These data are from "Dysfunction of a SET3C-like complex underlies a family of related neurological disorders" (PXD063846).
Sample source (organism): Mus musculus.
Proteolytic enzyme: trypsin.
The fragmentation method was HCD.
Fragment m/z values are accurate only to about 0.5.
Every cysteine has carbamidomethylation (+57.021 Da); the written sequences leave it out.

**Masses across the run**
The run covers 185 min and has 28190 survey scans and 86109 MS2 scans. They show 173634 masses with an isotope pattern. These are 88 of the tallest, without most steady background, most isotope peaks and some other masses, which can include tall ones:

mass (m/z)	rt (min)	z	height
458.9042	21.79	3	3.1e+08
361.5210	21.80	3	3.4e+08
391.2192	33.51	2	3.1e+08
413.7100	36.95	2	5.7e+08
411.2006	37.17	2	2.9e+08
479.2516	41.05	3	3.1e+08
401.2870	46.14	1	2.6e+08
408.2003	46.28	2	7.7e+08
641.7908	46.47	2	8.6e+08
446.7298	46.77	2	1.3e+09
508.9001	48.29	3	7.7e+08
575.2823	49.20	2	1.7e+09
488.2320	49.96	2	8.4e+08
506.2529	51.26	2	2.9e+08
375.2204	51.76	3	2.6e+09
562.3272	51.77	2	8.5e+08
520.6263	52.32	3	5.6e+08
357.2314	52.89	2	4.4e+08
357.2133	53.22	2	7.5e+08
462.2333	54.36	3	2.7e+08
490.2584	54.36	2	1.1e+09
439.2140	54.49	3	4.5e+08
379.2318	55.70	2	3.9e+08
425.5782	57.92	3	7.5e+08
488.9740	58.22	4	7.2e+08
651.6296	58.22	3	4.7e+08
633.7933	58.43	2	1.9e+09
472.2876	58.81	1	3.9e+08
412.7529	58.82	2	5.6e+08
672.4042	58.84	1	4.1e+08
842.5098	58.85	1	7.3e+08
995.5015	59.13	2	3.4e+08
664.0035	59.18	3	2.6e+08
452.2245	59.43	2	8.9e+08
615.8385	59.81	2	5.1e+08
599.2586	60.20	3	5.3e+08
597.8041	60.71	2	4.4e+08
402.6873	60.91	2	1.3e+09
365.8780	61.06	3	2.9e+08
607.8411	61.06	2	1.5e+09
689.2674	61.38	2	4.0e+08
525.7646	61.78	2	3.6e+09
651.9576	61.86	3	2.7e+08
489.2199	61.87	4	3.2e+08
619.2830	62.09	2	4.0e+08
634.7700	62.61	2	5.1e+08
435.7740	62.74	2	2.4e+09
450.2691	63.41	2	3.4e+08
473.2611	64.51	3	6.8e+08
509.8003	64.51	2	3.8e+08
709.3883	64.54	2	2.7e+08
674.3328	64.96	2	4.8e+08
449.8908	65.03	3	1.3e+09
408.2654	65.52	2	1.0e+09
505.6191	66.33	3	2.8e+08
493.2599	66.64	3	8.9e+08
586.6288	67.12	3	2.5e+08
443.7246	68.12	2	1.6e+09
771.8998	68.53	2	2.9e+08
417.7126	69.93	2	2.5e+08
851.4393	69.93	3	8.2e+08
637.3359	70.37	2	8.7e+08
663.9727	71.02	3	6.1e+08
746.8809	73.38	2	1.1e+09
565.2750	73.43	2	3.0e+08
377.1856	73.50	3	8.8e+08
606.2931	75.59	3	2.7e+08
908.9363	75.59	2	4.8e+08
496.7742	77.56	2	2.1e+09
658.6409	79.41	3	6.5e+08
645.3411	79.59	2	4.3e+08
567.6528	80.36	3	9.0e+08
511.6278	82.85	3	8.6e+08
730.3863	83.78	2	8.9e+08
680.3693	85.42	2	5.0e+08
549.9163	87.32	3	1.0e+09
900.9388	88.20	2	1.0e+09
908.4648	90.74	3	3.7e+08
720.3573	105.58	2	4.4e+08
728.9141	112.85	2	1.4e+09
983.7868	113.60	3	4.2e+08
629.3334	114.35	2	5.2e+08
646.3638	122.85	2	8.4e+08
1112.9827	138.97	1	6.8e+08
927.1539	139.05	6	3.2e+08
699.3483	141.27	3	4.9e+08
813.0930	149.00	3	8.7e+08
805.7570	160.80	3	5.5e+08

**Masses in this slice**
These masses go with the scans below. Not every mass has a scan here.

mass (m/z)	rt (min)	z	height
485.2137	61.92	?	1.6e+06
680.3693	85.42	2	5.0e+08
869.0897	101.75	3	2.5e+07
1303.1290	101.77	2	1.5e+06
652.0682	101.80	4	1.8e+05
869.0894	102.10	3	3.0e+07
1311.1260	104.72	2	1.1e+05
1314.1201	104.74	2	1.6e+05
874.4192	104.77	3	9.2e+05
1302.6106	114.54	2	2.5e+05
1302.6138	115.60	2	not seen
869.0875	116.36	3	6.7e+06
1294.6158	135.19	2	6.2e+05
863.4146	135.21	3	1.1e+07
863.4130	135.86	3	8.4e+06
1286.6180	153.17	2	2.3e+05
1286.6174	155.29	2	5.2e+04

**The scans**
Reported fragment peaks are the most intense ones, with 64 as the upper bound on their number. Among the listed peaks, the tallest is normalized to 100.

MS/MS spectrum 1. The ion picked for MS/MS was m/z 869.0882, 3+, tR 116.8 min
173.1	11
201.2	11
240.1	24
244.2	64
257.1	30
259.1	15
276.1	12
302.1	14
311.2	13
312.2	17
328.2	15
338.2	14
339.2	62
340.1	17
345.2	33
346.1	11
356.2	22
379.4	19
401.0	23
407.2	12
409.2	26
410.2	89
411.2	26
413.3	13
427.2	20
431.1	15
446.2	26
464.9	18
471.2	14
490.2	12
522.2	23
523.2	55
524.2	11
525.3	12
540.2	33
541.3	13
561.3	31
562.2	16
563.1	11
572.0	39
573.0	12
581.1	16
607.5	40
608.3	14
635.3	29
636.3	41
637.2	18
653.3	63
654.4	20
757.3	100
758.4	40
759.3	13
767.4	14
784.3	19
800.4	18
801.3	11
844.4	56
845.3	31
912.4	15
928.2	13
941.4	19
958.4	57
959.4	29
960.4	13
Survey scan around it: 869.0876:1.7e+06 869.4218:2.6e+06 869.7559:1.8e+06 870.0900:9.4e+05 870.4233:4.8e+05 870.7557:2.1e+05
Sequences that fit:
  QQVALLMQM(+15.99)TAEESANSPVDTTPK (likely, 80%)
  QQVALLM(+15.99)QMTAEESANSPVDTTPK (unlikely, 20%)
Fragment assignments for the leading candidate:
173.1	11	y3(2+)
201.2	11	n/a
240.1	24	n/a
244.2	64	y2
257.1	30	b2
259.1	15	n/a
276.1	12	n/a
302.1	14	n/a
311.2	13	n/a
312.2	17	n/a
328.2	15	a3 or y3-NH3
338.2	14	n/a
339.2	62	b3-NH3
340.1	17	n/a
345.2	33	y3
346.1	11	n/a
356.2	22	b3
379.4	19	y7(2+)
401.0	23	n/a
407.2	12	n/a
409.2	26	b4-H2O
410.2	89	n/a
411.2	26	n/a
413.3	13	n/a
427.2	20	b4
431.1	15	n/a
446.2	26	y4
464.9	18	n/a
471.2	14	n/a
490.2	12	n/a
522.2	23	n/a
523.2	55	b5-NH3
524.2	11	b5-NH3 isotope
525.3	12	n/a
540.2	33	b5
541.3	13	b5 isotope
561.3	31	y5
562.2	16	n/a
563.1	11	n/a
572.0	39	n/a
573.0	12	n/a
581.1	16	n/a
607.5	40	n/a
608.3	14	n/a
635.3	29	b6-H2O
636.3	41	b6-NH3
637.2	18	b6-NH3 isotope
653.3	63	b6
654.4	20	b6 isotope
757.3	100	y7
758.4	40	y7 isotope
759.3	13	n/a
767.4	14	n/a
784.3	19	b7
800.4	18	n/a
801.3	11	n/a
844.4	56	y8
845.3	31	y8 isotope
912.4	15	b8
928.2	13	n/a
941.4	19	y9-NH3
958.4	57	y9
959.4	29	y9 isotope
960.4	13	n/a

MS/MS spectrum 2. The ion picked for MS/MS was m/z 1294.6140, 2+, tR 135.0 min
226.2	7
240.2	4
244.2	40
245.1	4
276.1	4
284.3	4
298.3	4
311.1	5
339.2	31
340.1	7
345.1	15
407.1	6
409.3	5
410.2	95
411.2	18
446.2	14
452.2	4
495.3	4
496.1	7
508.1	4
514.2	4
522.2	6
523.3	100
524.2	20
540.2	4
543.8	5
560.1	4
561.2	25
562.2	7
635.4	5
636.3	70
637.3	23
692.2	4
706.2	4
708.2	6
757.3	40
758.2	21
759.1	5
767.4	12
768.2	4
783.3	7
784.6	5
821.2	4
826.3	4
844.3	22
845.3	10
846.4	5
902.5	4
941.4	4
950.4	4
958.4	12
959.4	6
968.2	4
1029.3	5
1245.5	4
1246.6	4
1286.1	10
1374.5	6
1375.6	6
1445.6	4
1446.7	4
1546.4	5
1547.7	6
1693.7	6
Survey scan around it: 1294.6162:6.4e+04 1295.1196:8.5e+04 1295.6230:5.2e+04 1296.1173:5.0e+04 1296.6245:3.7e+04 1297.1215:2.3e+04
Sequences that fit:
  (-17.03)-QQVALLMQM(+15.99)TAEESANSPVDTTPK (probable, 85%)
  (-17.03)-QQVALLM(+15.99)QMTAEESANSPVDTTPK (unlikely, 15%)
Fragment assignments for the leading candidate:
226.2	7	n/a
240.2	4	b2
244.2	40	y2
245.1	4	n/a
276.1	4	n/a
284.3	4	n/a
298.3	4	n/a
311.1	5	a3
339.2	31	b3
340.1	7	n/a
345.1	15	y3
407.1	6	n/a
409.3	5	n/a
410.2	95	b4
411.2	18	b4 isotope
446.2	14	y4
452.2	4	n/a
495.3	4	a5
496.1	7	n/a
508.1	4	n/a
514.2	4	n/a
522.2	6	n/a
523.3	100	b5
524.2	20	b5 isotope
540.2	4	n/a
543.8	5	n/a
560.1	4	n/a
561.2	25	y5
562.2	7	y5 isotope
635.4	5	n/a
636.3	70	b6
637.3	23	b6 isotope
692.2	4	n/a
706.2	4	n/a
708.2	6	n/a
757.3	40	y7
758.2	21	y7 isotope
759.1	5	n/a
767.4	12	b7
768.2	4	b7 isotope
783.3	7	n/a
784.6	5	n/a
821.2	4	n/a
826.3	4	n/a
844.3	22	y8
845.3	10	y8 isotope
846.4	5	n/a
902.5	4	n/a
941.4	4	y9-NH3
950.4	4	n/a
958.4	12	y9
959.4	6	y9 isotope
968.2	4	n/a
1029.3	5	n/a
1245.5	4	y12
1246.6	4	n/a
1286.1	10	n/a
1374.5	6	y13
1375.6	6	n/a
1445.6	4	y14
1446.7	4	y14 isotope
1546.4	5	n/a
1547.7	6	n/a
1693.7	6	y16

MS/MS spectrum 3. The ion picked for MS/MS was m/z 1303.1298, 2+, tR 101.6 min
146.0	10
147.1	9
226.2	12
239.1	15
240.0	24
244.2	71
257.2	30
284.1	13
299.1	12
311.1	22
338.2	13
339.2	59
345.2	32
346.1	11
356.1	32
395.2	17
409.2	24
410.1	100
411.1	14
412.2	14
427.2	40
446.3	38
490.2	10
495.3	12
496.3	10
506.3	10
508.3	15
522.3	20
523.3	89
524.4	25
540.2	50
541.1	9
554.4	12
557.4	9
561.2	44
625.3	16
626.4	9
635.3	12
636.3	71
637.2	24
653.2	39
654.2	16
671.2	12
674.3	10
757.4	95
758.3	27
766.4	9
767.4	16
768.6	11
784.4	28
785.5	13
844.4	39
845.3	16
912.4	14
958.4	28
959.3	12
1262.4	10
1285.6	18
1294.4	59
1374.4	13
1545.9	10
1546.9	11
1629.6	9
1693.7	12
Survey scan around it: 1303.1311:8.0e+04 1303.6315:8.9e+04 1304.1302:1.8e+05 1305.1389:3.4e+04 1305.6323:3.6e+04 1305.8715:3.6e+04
Against scan 2, the neutral mass is about 17.03 Da heavier. The peaks in common include scan 2's y2, y3, y4, y5, y7, y8, y9 and y16. Moved by the same mass: that scan's b2 to 257.2, b3 to 356.1, b4 to 427.2, b5 to 540.2, b6 to 653.2.
Sequences that fit:
  QQVALLMQM(+15.99)TAEESANSPVDTTPK (confident, 99%)
Fragment assignments:
146.0	10	n/a
147.1	9	y1
226.2	12	y2-H2O
239.1	15	b2-H2O
240.0	24	b2-NH3
244.2	71	y2
257.2	30	b2
284.1	13	n/a
299.1	12	n/a
311.1	22	n/a
338.2	13	b3-H2O
339.2	59	b3-NH3
345.2	32	y3
346.1	11	n/a
356.1	32	b3
395.2	17	n/a
409.2	24	b4-H2O
410.1	100	b4-NH3
411.1	14	b4-NH3 isotope
412.2	14	n/a
427.2	40	b4
446.3	38	y4
490.2	10	n/a
495.3	12	n/a
496.3	10	n/a
506.3	10	n/a
508.3	15	n/a
522.3	20	b5-H2O
523.3	89	b5-NH3
524.4	25	b5-NH3 isotope
540.2	50	b5
541.1	9	b5 isotope
554.4	12	n/a
557.4	9	n/a
561.2	44	y5
625.3	16	a6
626.4	9	n/a
635.3	12	b6-H2O
636.3	71	b6-NH3
637.2	24	b6-NH3 isotope
653.2	39	b6
654.2	16	b6 isotope
671.2	12	n/a
674.3	10	n/a
757.4	95	y7
758.3	27	y7 isotope
766.4	9	b7-H2O
767.4	16	b7-NH3
768.6	11	n/a
784.4	28	b7
785.5	13	b7 isotope
844.4	39	y8
845.3	16	y8 isotope
912.4	14	b8
958.4	28	y9
959.3	12	y9 isotope
1262.4	10	n/a
1285.6	18	n/a
1294.4	59	p-H2O(2+)
1374.4	13	n/a
1545.9	10	n/a
1546.9	11	n/a
1629.6	9	n/a
1693.7	12	y16

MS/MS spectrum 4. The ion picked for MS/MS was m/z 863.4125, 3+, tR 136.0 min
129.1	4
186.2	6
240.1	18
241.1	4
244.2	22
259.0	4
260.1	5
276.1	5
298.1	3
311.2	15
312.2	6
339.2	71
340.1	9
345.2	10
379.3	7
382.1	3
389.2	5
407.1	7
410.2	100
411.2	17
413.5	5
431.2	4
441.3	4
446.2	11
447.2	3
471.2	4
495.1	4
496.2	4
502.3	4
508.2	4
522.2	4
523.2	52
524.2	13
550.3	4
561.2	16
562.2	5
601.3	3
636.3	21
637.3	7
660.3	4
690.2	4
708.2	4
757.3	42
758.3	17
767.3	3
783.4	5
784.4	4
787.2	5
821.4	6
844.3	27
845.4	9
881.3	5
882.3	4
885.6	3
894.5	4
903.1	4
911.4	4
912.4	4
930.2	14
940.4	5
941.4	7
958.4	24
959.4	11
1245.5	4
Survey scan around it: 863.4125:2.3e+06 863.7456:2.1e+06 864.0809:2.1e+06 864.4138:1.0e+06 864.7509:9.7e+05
Same neutral mass as scan 2, at another charge. A modification may sit on another residue here, which would move the fragments between the two sites. The peaks in common include that scan's y2, y3, y4, y5, y7, y8, y9 and y12.
Sequences that fit:
  (-17.03)-QQVALLM(+15.99)QMTAEESANSPVDTTPK (likely, 75%)
  (-17.03)-QQVALLMQM(+15.99)TAEESANSPVDTTPK (unlikely, 20%)
Fragment assignments for the leading candidate:
129.1	4	y1-H2O
186.2	6	n/a
240.1	18	b2
241.1	4	n/a
244.2	22	y2
259.0	4	n/a
260.1	5	n/a
276.1	5	n/a
298.1	3	n/a
311.2	15	a3
312.2	6	n/a
339.2	71	b3
340.1	9	n/a
345.2	10	y3
379.3	7	y7(2+)
382.1	3	a4
389.2	5	n/a
407.1	7	n/a
410.2	100	b4
411.2	17	b4 isotope
413.5	5	n/a
431.2	4	n/a
441.3	4	n/a
446.2	11	y4
447.2	3	y4 isotope
471.2	4	n/a
495.1	4	n/a
496.2	4	n/a
502.3	4	n/a
508.2	4	n/a
522.2	4	n/a
523.2	52	b5
524.2	13	b5 isotope
550.3	4	n/a
561.2	16	y5
562.2	5	y5 isotope
601.3	3	n/a
636.3	21	b6
637.3	7	b6 isotope
660.3	4	y6
690.2	4	n/a
708.2	4	n/a
757.3	42	y7
758.3	17	y7 isotope
767.3	3	n/a
783.4	5	b7
784.4	4	n/a
787.2	5	n/a
821.4	6	n/a
844.3	27	y8
845.4	9	y8 isotope
881.3	5	n/a
882.3	4	n/a
885.6	3	n/a
894.5	4	n/a
903.1	4	n/a
911.4	4	b8
912.4	4	n/a
930.2	14	n/a
940.4	5	y9-H2O
941.4	7	y9-NH3
958.4	24	y9
959.4	11	y9 isotope
1245.5	4	y12

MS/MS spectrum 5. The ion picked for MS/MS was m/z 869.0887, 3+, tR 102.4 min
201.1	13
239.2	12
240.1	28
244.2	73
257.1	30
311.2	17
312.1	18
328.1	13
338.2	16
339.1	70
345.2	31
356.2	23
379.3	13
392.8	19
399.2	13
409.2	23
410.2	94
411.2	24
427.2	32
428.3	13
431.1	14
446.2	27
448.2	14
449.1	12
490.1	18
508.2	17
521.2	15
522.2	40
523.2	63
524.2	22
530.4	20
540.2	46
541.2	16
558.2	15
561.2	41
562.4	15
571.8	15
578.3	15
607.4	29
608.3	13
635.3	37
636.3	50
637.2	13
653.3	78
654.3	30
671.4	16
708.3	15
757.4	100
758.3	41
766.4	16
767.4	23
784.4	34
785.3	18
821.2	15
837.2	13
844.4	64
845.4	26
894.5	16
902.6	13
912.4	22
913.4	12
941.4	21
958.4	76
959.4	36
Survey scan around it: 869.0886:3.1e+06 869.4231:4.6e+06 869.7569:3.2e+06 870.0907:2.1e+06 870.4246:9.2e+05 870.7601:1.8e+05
The same neutral mass as scan 3, in a different charge state. Shared peaks include scan 3's b8, y2, y3, y4, y5, y7, y8 and y9.
Sequences that fit:
  QQVALLMQM(+15.99)TAEESANSPVDTTPK (confident, 99%)
Fragment assignments:
201.1	13	n/a
239.2	12	n/a
240.1	28	b2-NH3
244.2	73	y2
257.1	30	b2
311.2	17	n/a
312.1	18	n/a
328.1	13	a3 or y3-NH3
338.2	16	n/a
339.1	70	b3-NH3
345.2	31	y3
356.2	23	b3
379.3	13	y7(2+)
392.8	19	n/a
399.2	13	a4
409.2	23	b4-H2O
410.2	94	b4-NH3
411.2	24	b4-NH3 isotope
427.2	32	b4
428.3	13	n/a
431.1	14	n/a
446.2	27	y4
448.2	14	n/a
449.1	12	n/a
490.1	18	n/a
508.2	17	n/a
521.2	15	n/a
522.2	40	b5-H2O
523.2	63	n/a
524.2	22	n/a
530.4	20	n/a
540.2	46	b5
541.2	16	b5 isotope
558.2	15	n/a
561.2	41	y5
562.4	15	y5 isotope
571.8	15	n/a
578.3	15	n/a
607.4	29	n/a
608.3	13	n/a
635.3	37	b6-H2O
636.3	50	n/a
637.2	13	n/a
653.3	78	b6
654.3	30	b6 isotope
671.4	16	n/a
708.3	15	n/a
757.4	100	y7
758.3	41	y7 isotope
766.4	16	b7-H2O
767.4	23	b7-NH3
784.4	34	b7
785.3	18	b7 isotope
821.2	15	n/a
837.2	13	n/a
844.4	64	y8
845.4	26	y8 isotope
894.5	16	b8-H2O
902.6	13	n/a
912.4	22	b8
913.4	12	b8 isotope
941.4	21	y9-NH3
958.4	76	y9
959.4	36	y9 isotope

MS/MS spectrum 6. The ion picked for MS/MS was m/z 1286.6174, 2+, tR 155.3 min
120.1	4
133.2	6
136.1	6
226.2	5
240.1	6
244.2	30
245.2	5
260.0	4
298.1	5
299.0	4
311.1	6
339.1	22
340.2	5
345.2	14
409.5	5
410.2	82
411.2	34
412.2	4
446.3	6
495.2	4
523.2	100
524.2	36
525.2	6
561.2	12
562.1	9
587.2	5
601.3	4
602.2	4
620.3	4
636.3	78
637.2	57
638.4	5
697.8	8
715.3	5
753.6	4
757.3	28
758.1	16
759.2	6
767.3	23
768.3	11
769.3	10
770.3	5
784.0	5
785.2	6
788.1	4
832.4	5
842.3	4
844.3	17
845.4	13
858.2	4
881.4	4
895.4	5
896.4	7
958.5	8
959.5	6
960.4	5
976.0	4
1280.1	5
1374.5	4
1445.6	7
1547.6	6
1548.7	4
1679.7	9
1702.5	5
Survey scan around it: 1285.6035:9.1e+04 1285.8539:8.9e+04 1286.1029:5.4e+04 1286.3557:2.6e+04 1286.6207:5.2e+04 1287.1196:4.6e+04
Against scan 2, this peptide measures about 15.99 Da lighter. Shared peaks include scan 2's y3, y4, y5, y7, y8, y9, y13 and y14.
Sequences that fit:
  (-17.03)-QQVALLMQMTAEESANSPVDTTPK (confident, 99%)
Fragment assignments:
120.1	4	n/a
133.2	6	n/a
136.1	6	n/a
226.2	5	y2-H2O
240.1	6	b2
244.2	30	y2
245.2	5	n/a
260.0	4	n/a
298.1	5	n/a
299.0	4	n/a
311.1	6	a3
339.1	22	b3
340.2	5	n/a
345.2	14	y3
409.5	5	n/a
410.2	82	b4
411.2	34	n/a
412.2	4	n/a
446.3	6	y4
495.2	4	a5
523.2	100	b5
524.2	36	b5 isotope
525.2	6	n/a
561.2	12	y5
562.1	9	n/a
587.2	5	n/a
601.3	4	n/a
602.2	4	n/a
620.3	4	n/a
636.3	78	b6
637.2	57	n/a
638.4	5	n/a
697.8	8	n/a
715.3	5	n/a
753.6	4	n/a
757.3	28	y7
758.1	16	y7 isotope
759.2	6	n/a
767.3	23	b7
768.3	11	b7 isotope
769.3	10	n/a
770.3	5	n/a
784.0	5	n/a
785.2	6	n/a
788.1	4	n/a
832.4	5	n/a
842.3	4	n/a
844.3	17	y8
845.4	13	n/a
858.2	4	n/a
881.4	4	n/a
895.4	5	b8
896.4	7	n/a
958.5	8	y9
959.5	6	n/a
960.4	5	n/a
976.0	4	n/a
1280.1	5	n/a
1374.5	4	y13
1445.6	7	y14
1547.6	6	n/a
1548.7	4	n/a
1679.7	9	n/a
1702.5	5	n/a

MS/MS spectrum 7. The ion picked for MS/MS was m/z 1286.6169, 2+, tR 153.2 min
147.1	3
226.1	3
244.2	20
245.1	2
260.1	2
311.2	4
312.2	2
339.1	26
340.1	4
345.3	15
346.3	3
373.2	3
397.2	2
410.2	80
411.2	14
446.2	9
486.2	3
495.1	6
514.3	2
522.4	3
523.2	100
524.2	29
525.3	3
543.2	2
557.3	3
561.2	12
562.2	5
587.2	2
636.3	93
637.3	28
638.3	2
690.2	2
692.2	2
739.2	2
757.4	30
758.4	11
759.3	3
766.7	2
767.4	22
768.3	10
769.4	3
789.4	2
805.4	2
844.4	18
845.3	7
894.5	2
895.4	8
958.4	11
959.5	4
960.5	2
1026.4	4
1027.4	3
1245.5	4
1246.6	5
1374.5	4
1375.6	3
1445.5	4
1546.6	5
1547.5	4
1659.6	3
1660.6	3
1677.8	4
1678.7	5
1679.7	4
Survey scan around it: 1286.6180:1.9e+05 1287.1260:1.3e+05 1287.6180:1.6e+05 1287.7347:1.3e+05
The same precursor as scan 6, but 2 min earlier. Recurring here: that scan's y3, y4, y5, y7, y8, y9, y13 and y14.
Sequences that fit:
  (-17.03)-QQVALLMQMTAEESANSPVDTTPK (confident, 99%)
Fragment assignments:
147.1	3	y1
226.1	3	y2-H2O
244.2	20	y2
245.1	2	n/a
260.1	2	n/a
311.2	4	a3
312.2	2	n/a
339.1	26	b3
340.1	4	n/a
345.3	15	y3
346.3	3	n/a
373.2	3	n/a
397.2	2	n/a
410.2	80	b4
411.2	14	b4 isotope
446.2	9	y4
486.2	3	n/a
495.1	6	n/a
514.3	2	n/a
522.4	3	n/a
523.2	100	b5
524.2	29	b5 isotope
525.3	3	n/a
543.2	2	y5-H2O
557.3	3	n/a
561.2	12	y5
562.2	5	y5 isotope
587.2	2	n/a
636.3	93	b6
637.3	28	b6 isotope
638.3	2	n/a
690.2	2	n/a
692.2	2	n/a
739.2	2	n/a
757.4	30	y7
758.4	11	y7 isotope
759.3	3	n/a
766.7	2	n/a
767.4	22	b7
768.3	10	b7 isotope
769.4	3	n/a
789.4	2	n/a
805.4	2	n/a
844.4	18	y8
845.3	7	y8 isotope
894.5	2	n/a
895.4	8	b8
958.4	11	y9
959.5	4	y9 isotope
960.5	2	n/a
1026.4	4	b9
1027.4	3	b9 isotope
1245.5	4	y12
1246.6	5	n/a
1374.5	4	y13
1375.6	3	y13 isotope
1445.5	4	y14
1546.6	5	y15
1547.5	4	y15 isotope
1659.6	3	n/a
1660.6	3	n/a
1677.8	4	y16
1678.7	5	y16 isotope
1679.7	4	n/a

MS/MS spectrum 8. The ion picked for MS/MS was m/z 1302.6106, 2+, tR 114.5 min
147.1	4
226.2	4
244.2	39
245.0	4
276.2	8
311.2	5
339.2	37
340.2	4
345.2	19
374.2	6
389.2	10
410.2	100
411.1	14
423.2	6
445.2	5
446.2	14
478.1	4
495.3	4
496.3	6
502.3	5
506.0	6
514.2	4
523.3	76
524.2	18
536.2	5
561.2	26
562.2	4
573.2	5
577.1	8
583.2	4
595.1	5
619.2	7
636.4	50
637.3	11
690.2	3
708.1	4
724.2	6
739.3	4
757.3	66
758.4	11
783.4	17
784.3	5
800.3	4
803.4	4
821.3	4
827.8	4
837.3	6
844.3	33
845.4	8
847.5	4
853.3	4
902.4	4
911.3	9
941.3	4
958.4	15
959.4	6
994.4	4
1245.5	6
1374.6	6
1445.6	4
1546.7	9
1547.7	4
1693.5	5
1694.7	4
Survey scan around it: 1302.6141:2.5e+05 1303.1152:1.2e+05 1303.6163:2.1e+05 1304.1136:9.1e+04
Against scan 2, the neutral mass is about 15.99 Da heavier. The peaks in common include that scan's y4, y5, y7, y8, y9, y12, y13 and y14. Shifted by that mass: scan 2's b7 to 783.4.
Sequences that fit:
  (-17.03)-QQVALLM(+15.99)QM(+15.99)TAEESANSPVDTTPK (confident, 99%)
Fragment assignments:
147.1	4	y1
226.2	4	y2-H2O
244.2	39	y2
245.0	4	n/a
276.2	8	n/a
311.2	5	a3
339.2	37	b3
340.2	4	n/a
345.2	19	y3
374.2	6	n/a
389.2	10	n/a
410.2	100	b4
411.1	14	b4 isotope
423.2	6	n/a
445.2	5	n/a
446.2	14	y4
478.1	4	n/a
495.3	4	a5
496.3	6	n/a
502.3	5	n/a
506.0	6	n/a
514.2	4	n/a
523.3	76	b5
524.2	18	b5 isotope
536.2	5	n/a
561.2	26	y5
562.2	4	y5 isotope
573.2	5	n/a
577.1	8	n/a
583.2	4	n/a
595.1	5	n/a
619.2	7	n/a
636.4	50	b6
637.3	11	b6 isotope
690.2	3	n/a
708.1	4	n/a
724.2	6	n/a
739.3	4	y7-H2O
757.3	66	y7
758.4	11	y7 isotope
783.4	17	b7
784.3	5	b7 isotope
800.3	4	n/a
803.4	4	n/a
821.3	4	n/a
827.8	4	n/a
837.3	6	n/a
844.3	33	y8
845.4	8	y8 isotope
847.5	4	y16(2+)
853.3	4	n/a
902.4	4	y17-H2O(2+)
911.3	9	y17(2+) or b8
941.3	4	y9-NH3
958.4	15	y9
959.4	6	y9 isotope
994.4	4	n/a
1245.5	6	y12
1374.6	6	y13
1445.6	4	y14
1546.7	9	y15
1547.7	4	n/a
1693.5	5	n/a
1694.7	4	n/a

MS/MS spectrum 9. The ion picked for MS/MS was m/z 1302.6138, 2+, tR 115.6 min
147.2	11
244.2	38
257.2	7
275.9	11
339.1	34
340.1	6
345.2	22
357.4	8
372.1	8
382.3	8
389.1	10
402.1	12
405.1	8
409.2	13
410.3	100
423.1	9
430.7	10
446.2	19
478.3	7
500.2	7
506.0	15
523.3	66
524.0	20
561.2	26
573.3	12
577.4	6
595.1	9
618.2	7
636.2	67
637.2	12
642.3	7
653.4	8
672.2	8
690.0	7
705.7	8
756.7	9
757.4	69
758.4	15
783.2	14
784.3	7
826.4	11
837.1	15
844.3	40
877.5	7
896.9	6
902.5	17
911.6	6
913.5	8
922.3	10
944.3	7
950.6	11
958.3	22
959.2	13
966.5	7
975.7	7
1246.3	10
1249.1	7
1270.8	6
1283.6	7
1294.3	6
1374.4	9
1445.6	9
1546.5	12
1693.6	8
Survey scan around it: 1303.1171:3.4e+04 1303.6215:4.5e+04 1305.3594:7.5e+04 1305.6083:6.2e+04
The same precursor as scan 8. Recurring here: scan 8's y2, y3, y4, y5, y7, y8, y9 and y14.
Sequences that fit:
  (-17.03)-QQVALLM(+15.99)QM(+15.99)TAEESANSPVDTTPK (confident, 99%)
Fragment assignments:
147.2	11	y1
244.2	38	y2
257.2	7	n/a
275.9	11	n/a
339.1	34	b3
340.1	6	n/a
345.2	22	y3
357.4	8	n/a
372.1	8	n/a
382.3	8	n/a
389.1	10	n/a
402.1	12	n/a
405.1	8	n/a
409.2	13	n/a
410.3	100	b4
423.1	9	n/a
430.7	10	n/a
446.2	19	y4
478.3	7	n/a
500.2	7	n/a
506.0	15	n/a
523.3	66	b5
524.0	20	n/a
561.2	26	y5
573.3	12	n/a
577.4	6	n/a
595.1	9	n/a
618.2	7	b6-H2O
636.2	67	b6
637.2	12	b6 isotope
642.3	7	y6-H2O
653.4	8	n/a
672.2	8	n/a
690.0	7	n/a
705.7	8	n/a
756.7	9	n/a
757.4	69	y7
758.4	15	y7 isotope
783.2	14	b7
784.3	7	b7 isotope
826.4	11	y8-H2O
837.1	15	n/a
844.3	40	y8
877.5	7	n/a
896.9	6	n/a
902.5	17	y17-H2O(2+)
911.6	6	n/a
913.5	8	n/a
922.3	10	n/a
944.3	7	n/a
950.6	11	n/a
958.3	22	y9
959.2	13	y9 isotope
966.5	7	n/a
975.7	7	n/a
1246.3	10	n/a
1249.1	7	n/a
1270.8	6	n/a
1283.6	7	n/a
1294.3	6	n/a
1374.4	9	n/a
1445.6	9	y14
1546.5	12	n/a
1693.6	8	y16

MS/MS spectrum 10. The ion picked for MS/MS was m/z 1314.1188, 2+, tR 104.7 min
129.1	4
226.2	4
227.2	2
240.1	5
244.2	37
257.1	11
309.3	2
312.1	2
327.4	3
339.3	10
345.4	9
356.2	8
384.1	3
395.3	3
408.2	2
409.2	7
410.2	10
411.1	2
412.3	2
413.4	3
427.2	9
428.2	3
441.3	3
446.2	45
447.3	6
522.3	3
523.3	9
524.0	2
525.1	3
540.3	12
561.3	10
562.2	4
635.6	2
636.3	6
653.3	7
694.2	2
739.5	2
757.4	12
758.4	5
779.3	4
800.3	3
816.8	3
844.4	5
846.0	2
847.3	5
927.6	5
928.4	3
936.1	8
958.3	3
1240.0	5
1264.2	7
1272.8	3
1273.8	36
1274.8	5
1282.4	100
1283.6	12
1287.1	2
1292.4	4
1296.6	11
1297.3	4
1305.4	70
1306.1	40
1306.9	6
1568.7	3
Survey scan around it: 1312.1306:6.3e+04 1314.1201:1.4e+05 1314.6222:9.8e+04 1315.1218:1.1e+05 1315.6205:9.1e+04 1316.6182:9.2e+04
Relative to scan 3, this peptide measures about 21.98 Da heavier. The peaks in common include that scan's b6, y2, y3, y4, y5, y7, y8 and y9.
Sequences that fit:
  QQVALLM(+15.99)QMTAEESANSPVDTTPK plus a sodium ion in place of a proton (+21.982 Da), site not determined (likely, 80%)
  QQVALLMQM(+15.99)TAEESANSPVDTTPK with a sodium ion in place of a proton (+21.982 Da) (unlocalised) (unlikely, 10%)
Fragment assignments for the leading candidate:
129.1	4	y1-H2O
226.2	4	y2-H2O
227.2	2	n/a
240.1	5	b2-NH3
244.2	37	y2
257.1	11	b2
309.3	2	n/a
312.1	2	n/a
327.4	3	n/a
339.3	10	b3-NH3
345.4	9	y3
356.2	8	b3
384.1	3	n/a
395.3	3	n/a
408.2	2	n/a
409.2	7	b4-H2O
410.2	10	b4-NH3
411.1	2	b4-NH3 isotope
412.3	2	n/a
413.4	3	n/a
427.2	9	b4
428.2	3	n/a
441.3	3	n/a
446.2	45	y4
447.3	6	y4 isotope
522.3	3	b5-H2O
523.3	9	b5-NH3
524.0	2	n/a
525.1	3	n/a
540.3	12	b5
561.3	10	y5
562.2	4	y5 isotope
635.6	2	n/a
636.3	6	b6-NH3
653.3	7	b6
694.2	2	n/a
739.5	2	n/a
757.4	12	y7
758.4	5	y7 isotope
779.3	4	n/a
800.3	3	n/a
816.8	3	n/a
844.4	5	y8
846.0	2	n/a
847.3	5	n/a
927.6	5	n/a
928.4	3	b8
936.1	8	n/a
958.3	3	y9
1240.0	5	n/a
1264.2	7	n/a
1272.8	3	n/a
1273.8	36	n/a
1274.8	5	n/a
1282.4	100	n/a
1283.6	12	n/a
1287.1	2	n/a
1292.4	4	n/a
1296.6	11	n/a
1297.3	4	n/a
1305.4	70	p-H2O(2+)
1306.1	40	n/a
1306.9	6	n/a
1568.7	3	y15

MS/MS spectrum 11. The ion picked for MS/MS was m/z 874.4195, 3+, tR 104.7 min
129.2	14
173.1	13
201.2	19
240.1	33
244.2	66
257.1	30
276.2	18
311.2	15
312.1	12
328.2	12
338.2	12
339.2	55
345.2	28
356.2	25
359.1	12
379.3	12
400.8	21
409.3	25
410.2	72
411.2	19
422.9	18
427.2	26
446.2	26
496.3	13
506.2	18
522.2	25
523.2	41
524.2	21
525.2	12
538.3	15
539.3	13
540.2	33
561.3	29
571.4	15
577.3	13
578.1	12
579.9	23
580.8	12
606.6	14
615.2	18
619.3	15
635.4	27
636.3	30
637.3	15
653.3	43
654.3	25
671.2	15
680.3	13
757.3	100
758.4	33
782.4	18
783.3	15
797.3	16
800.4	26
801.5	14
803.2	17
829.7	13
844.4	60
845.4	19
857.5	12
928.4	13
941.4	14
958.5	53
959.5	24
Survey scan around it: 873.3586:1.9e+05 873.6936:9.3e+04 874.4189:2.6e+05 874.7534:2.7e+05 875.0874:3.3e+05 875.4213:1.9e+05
Compared with scan 3, this peptide measures about 15.99 Da heavier. Recurring here: that scan's b6, y2, y3, y4, y5, y7, y8 and y9. Shifted by that mass: that scan's b7 to 800.4, b8 to 928.4.
Sequences that fit:
  QQVALLM(+15.99)QM(+15.99)TAEESANSPVDTTPK (confident, 99%)
Fragment assignments:
129.2	14	n/a
173.1	13	y3(2+)
201.2	19	n/a
240.1	33	b2-NH3
244.2	66	y2
257.1	30	b2
276.2	18	n/a
311.2	15	n/a
312.1	12	n/a
328.2	12	a3 or y3-NH3
338.2	12	b3-H2O
339.2	55	b3-NH3
345.2	28	y3
356.2	25	b3
359.1	12	n/a
379.3	12	y7(2+)
400.8	21	n/a
409.3	25	b4-H2O
410.2	72	b4-NH3
411.2	19	b4-NH3 isotope
422.9	18	y8(2+)
427.2	26	b4
446.2	26	y4
496.3	13	n/a
506.2	18	n/a
522.2	25	b5-H2O
523.2	41	b5-NH3
524.2	21	n/a
525.2	12	n/a
538.3	15	n/a
539.3	13	n/a
540.2	33	b5
561.3	29	y5
571.4	15	n/a
577.3	13	n/a
578.1	12	n/a
579.9	23	n/a
580.8	12	n/a
606.6	14	n/a
615.2	18	n/a
619.3	15	n/a
635.4	27	b6-H2O
636.3	30	b6-NH3
637.3	15	b6-NH3 isotope
653.3	43	b6
654.3	25	n/a
671.2	15	n/a
680.3	13	n/a
757.3	100	y7
758.4	33	y7 isotope
782.4	18	b7-H2O
783.3	15	n/a
797.3	16	b14(2+)
800.4	26	b7
801.5	14	b7 isotope
803.2	17	n/a
829.7	13	n/a
844.4	60	y8
845.4	19	y8 isotope
857.5	12	n/a
928.4	13	b8
941.4	14	y9-NH3
958.5	53	y9
959.5	24	y9 isotope

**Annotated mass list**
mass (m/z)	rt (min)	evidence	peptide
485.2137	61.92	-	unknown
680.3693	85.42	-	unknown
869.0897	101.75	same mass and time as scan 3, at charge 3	QQVALLMQM(+15.99)TAEESANSPVDTTPK
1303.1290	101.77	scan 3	QQVALLMQM(+15.99)TAEESANSPVDTTPK
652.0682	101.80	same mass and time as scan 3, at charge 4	QQVALLMQM(+15.99)TAEESANSPVDTTPK
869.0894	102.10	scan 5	QQVALLMQM(+15.99)TAEESANSPVDTTPK
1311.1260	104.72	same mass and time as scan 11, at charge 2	QQVALLM(+15.99)QM(+15.99)TAEESANSPVDTTPK
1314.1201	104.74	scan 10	QQVALLM(+15.99)QMTAEESANSPVDTTPK plus a sodium ion in place of a proton (+21.982 Da), site not determined (site uncertain)
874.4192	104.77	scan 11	QQVALLM(+15.99)QM(+15.99)TAEESANSPVDTTPK
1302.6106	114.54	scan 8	(-17.03)-QQVALLM(+15.99)QM(+15.99)TAEESANSPVDTTPK
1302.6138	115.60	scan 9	(-17.03)-QQVALLM(+15.99)QM(+15.99)TAEESANSPVDTTPK
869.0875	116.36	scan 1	QQVALLMQM(+15.99)TAEESANSPVDTTPK (site uncertain)
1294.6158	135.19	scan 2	(-17.03)-QQVALLMQM(+15.99)TAEESANSPVDTTPK (site uncertain)
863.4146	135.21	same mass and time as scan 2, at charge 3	(-17.03)-QQVALLMQM(+15.99)TAEESANSPVDTTPK (site uncertain)
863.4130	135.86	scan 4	(-17.03)-QQVALLM(+15.99)QMTAEESANSPVDTTPK (site uncertain)
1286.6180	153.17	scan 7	(-17.03)-QQVALLMQMTAEESANSPVDTTPK
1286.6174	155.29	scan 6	(-17.03)-QQVALLMQMTAEESANSPVDTTPK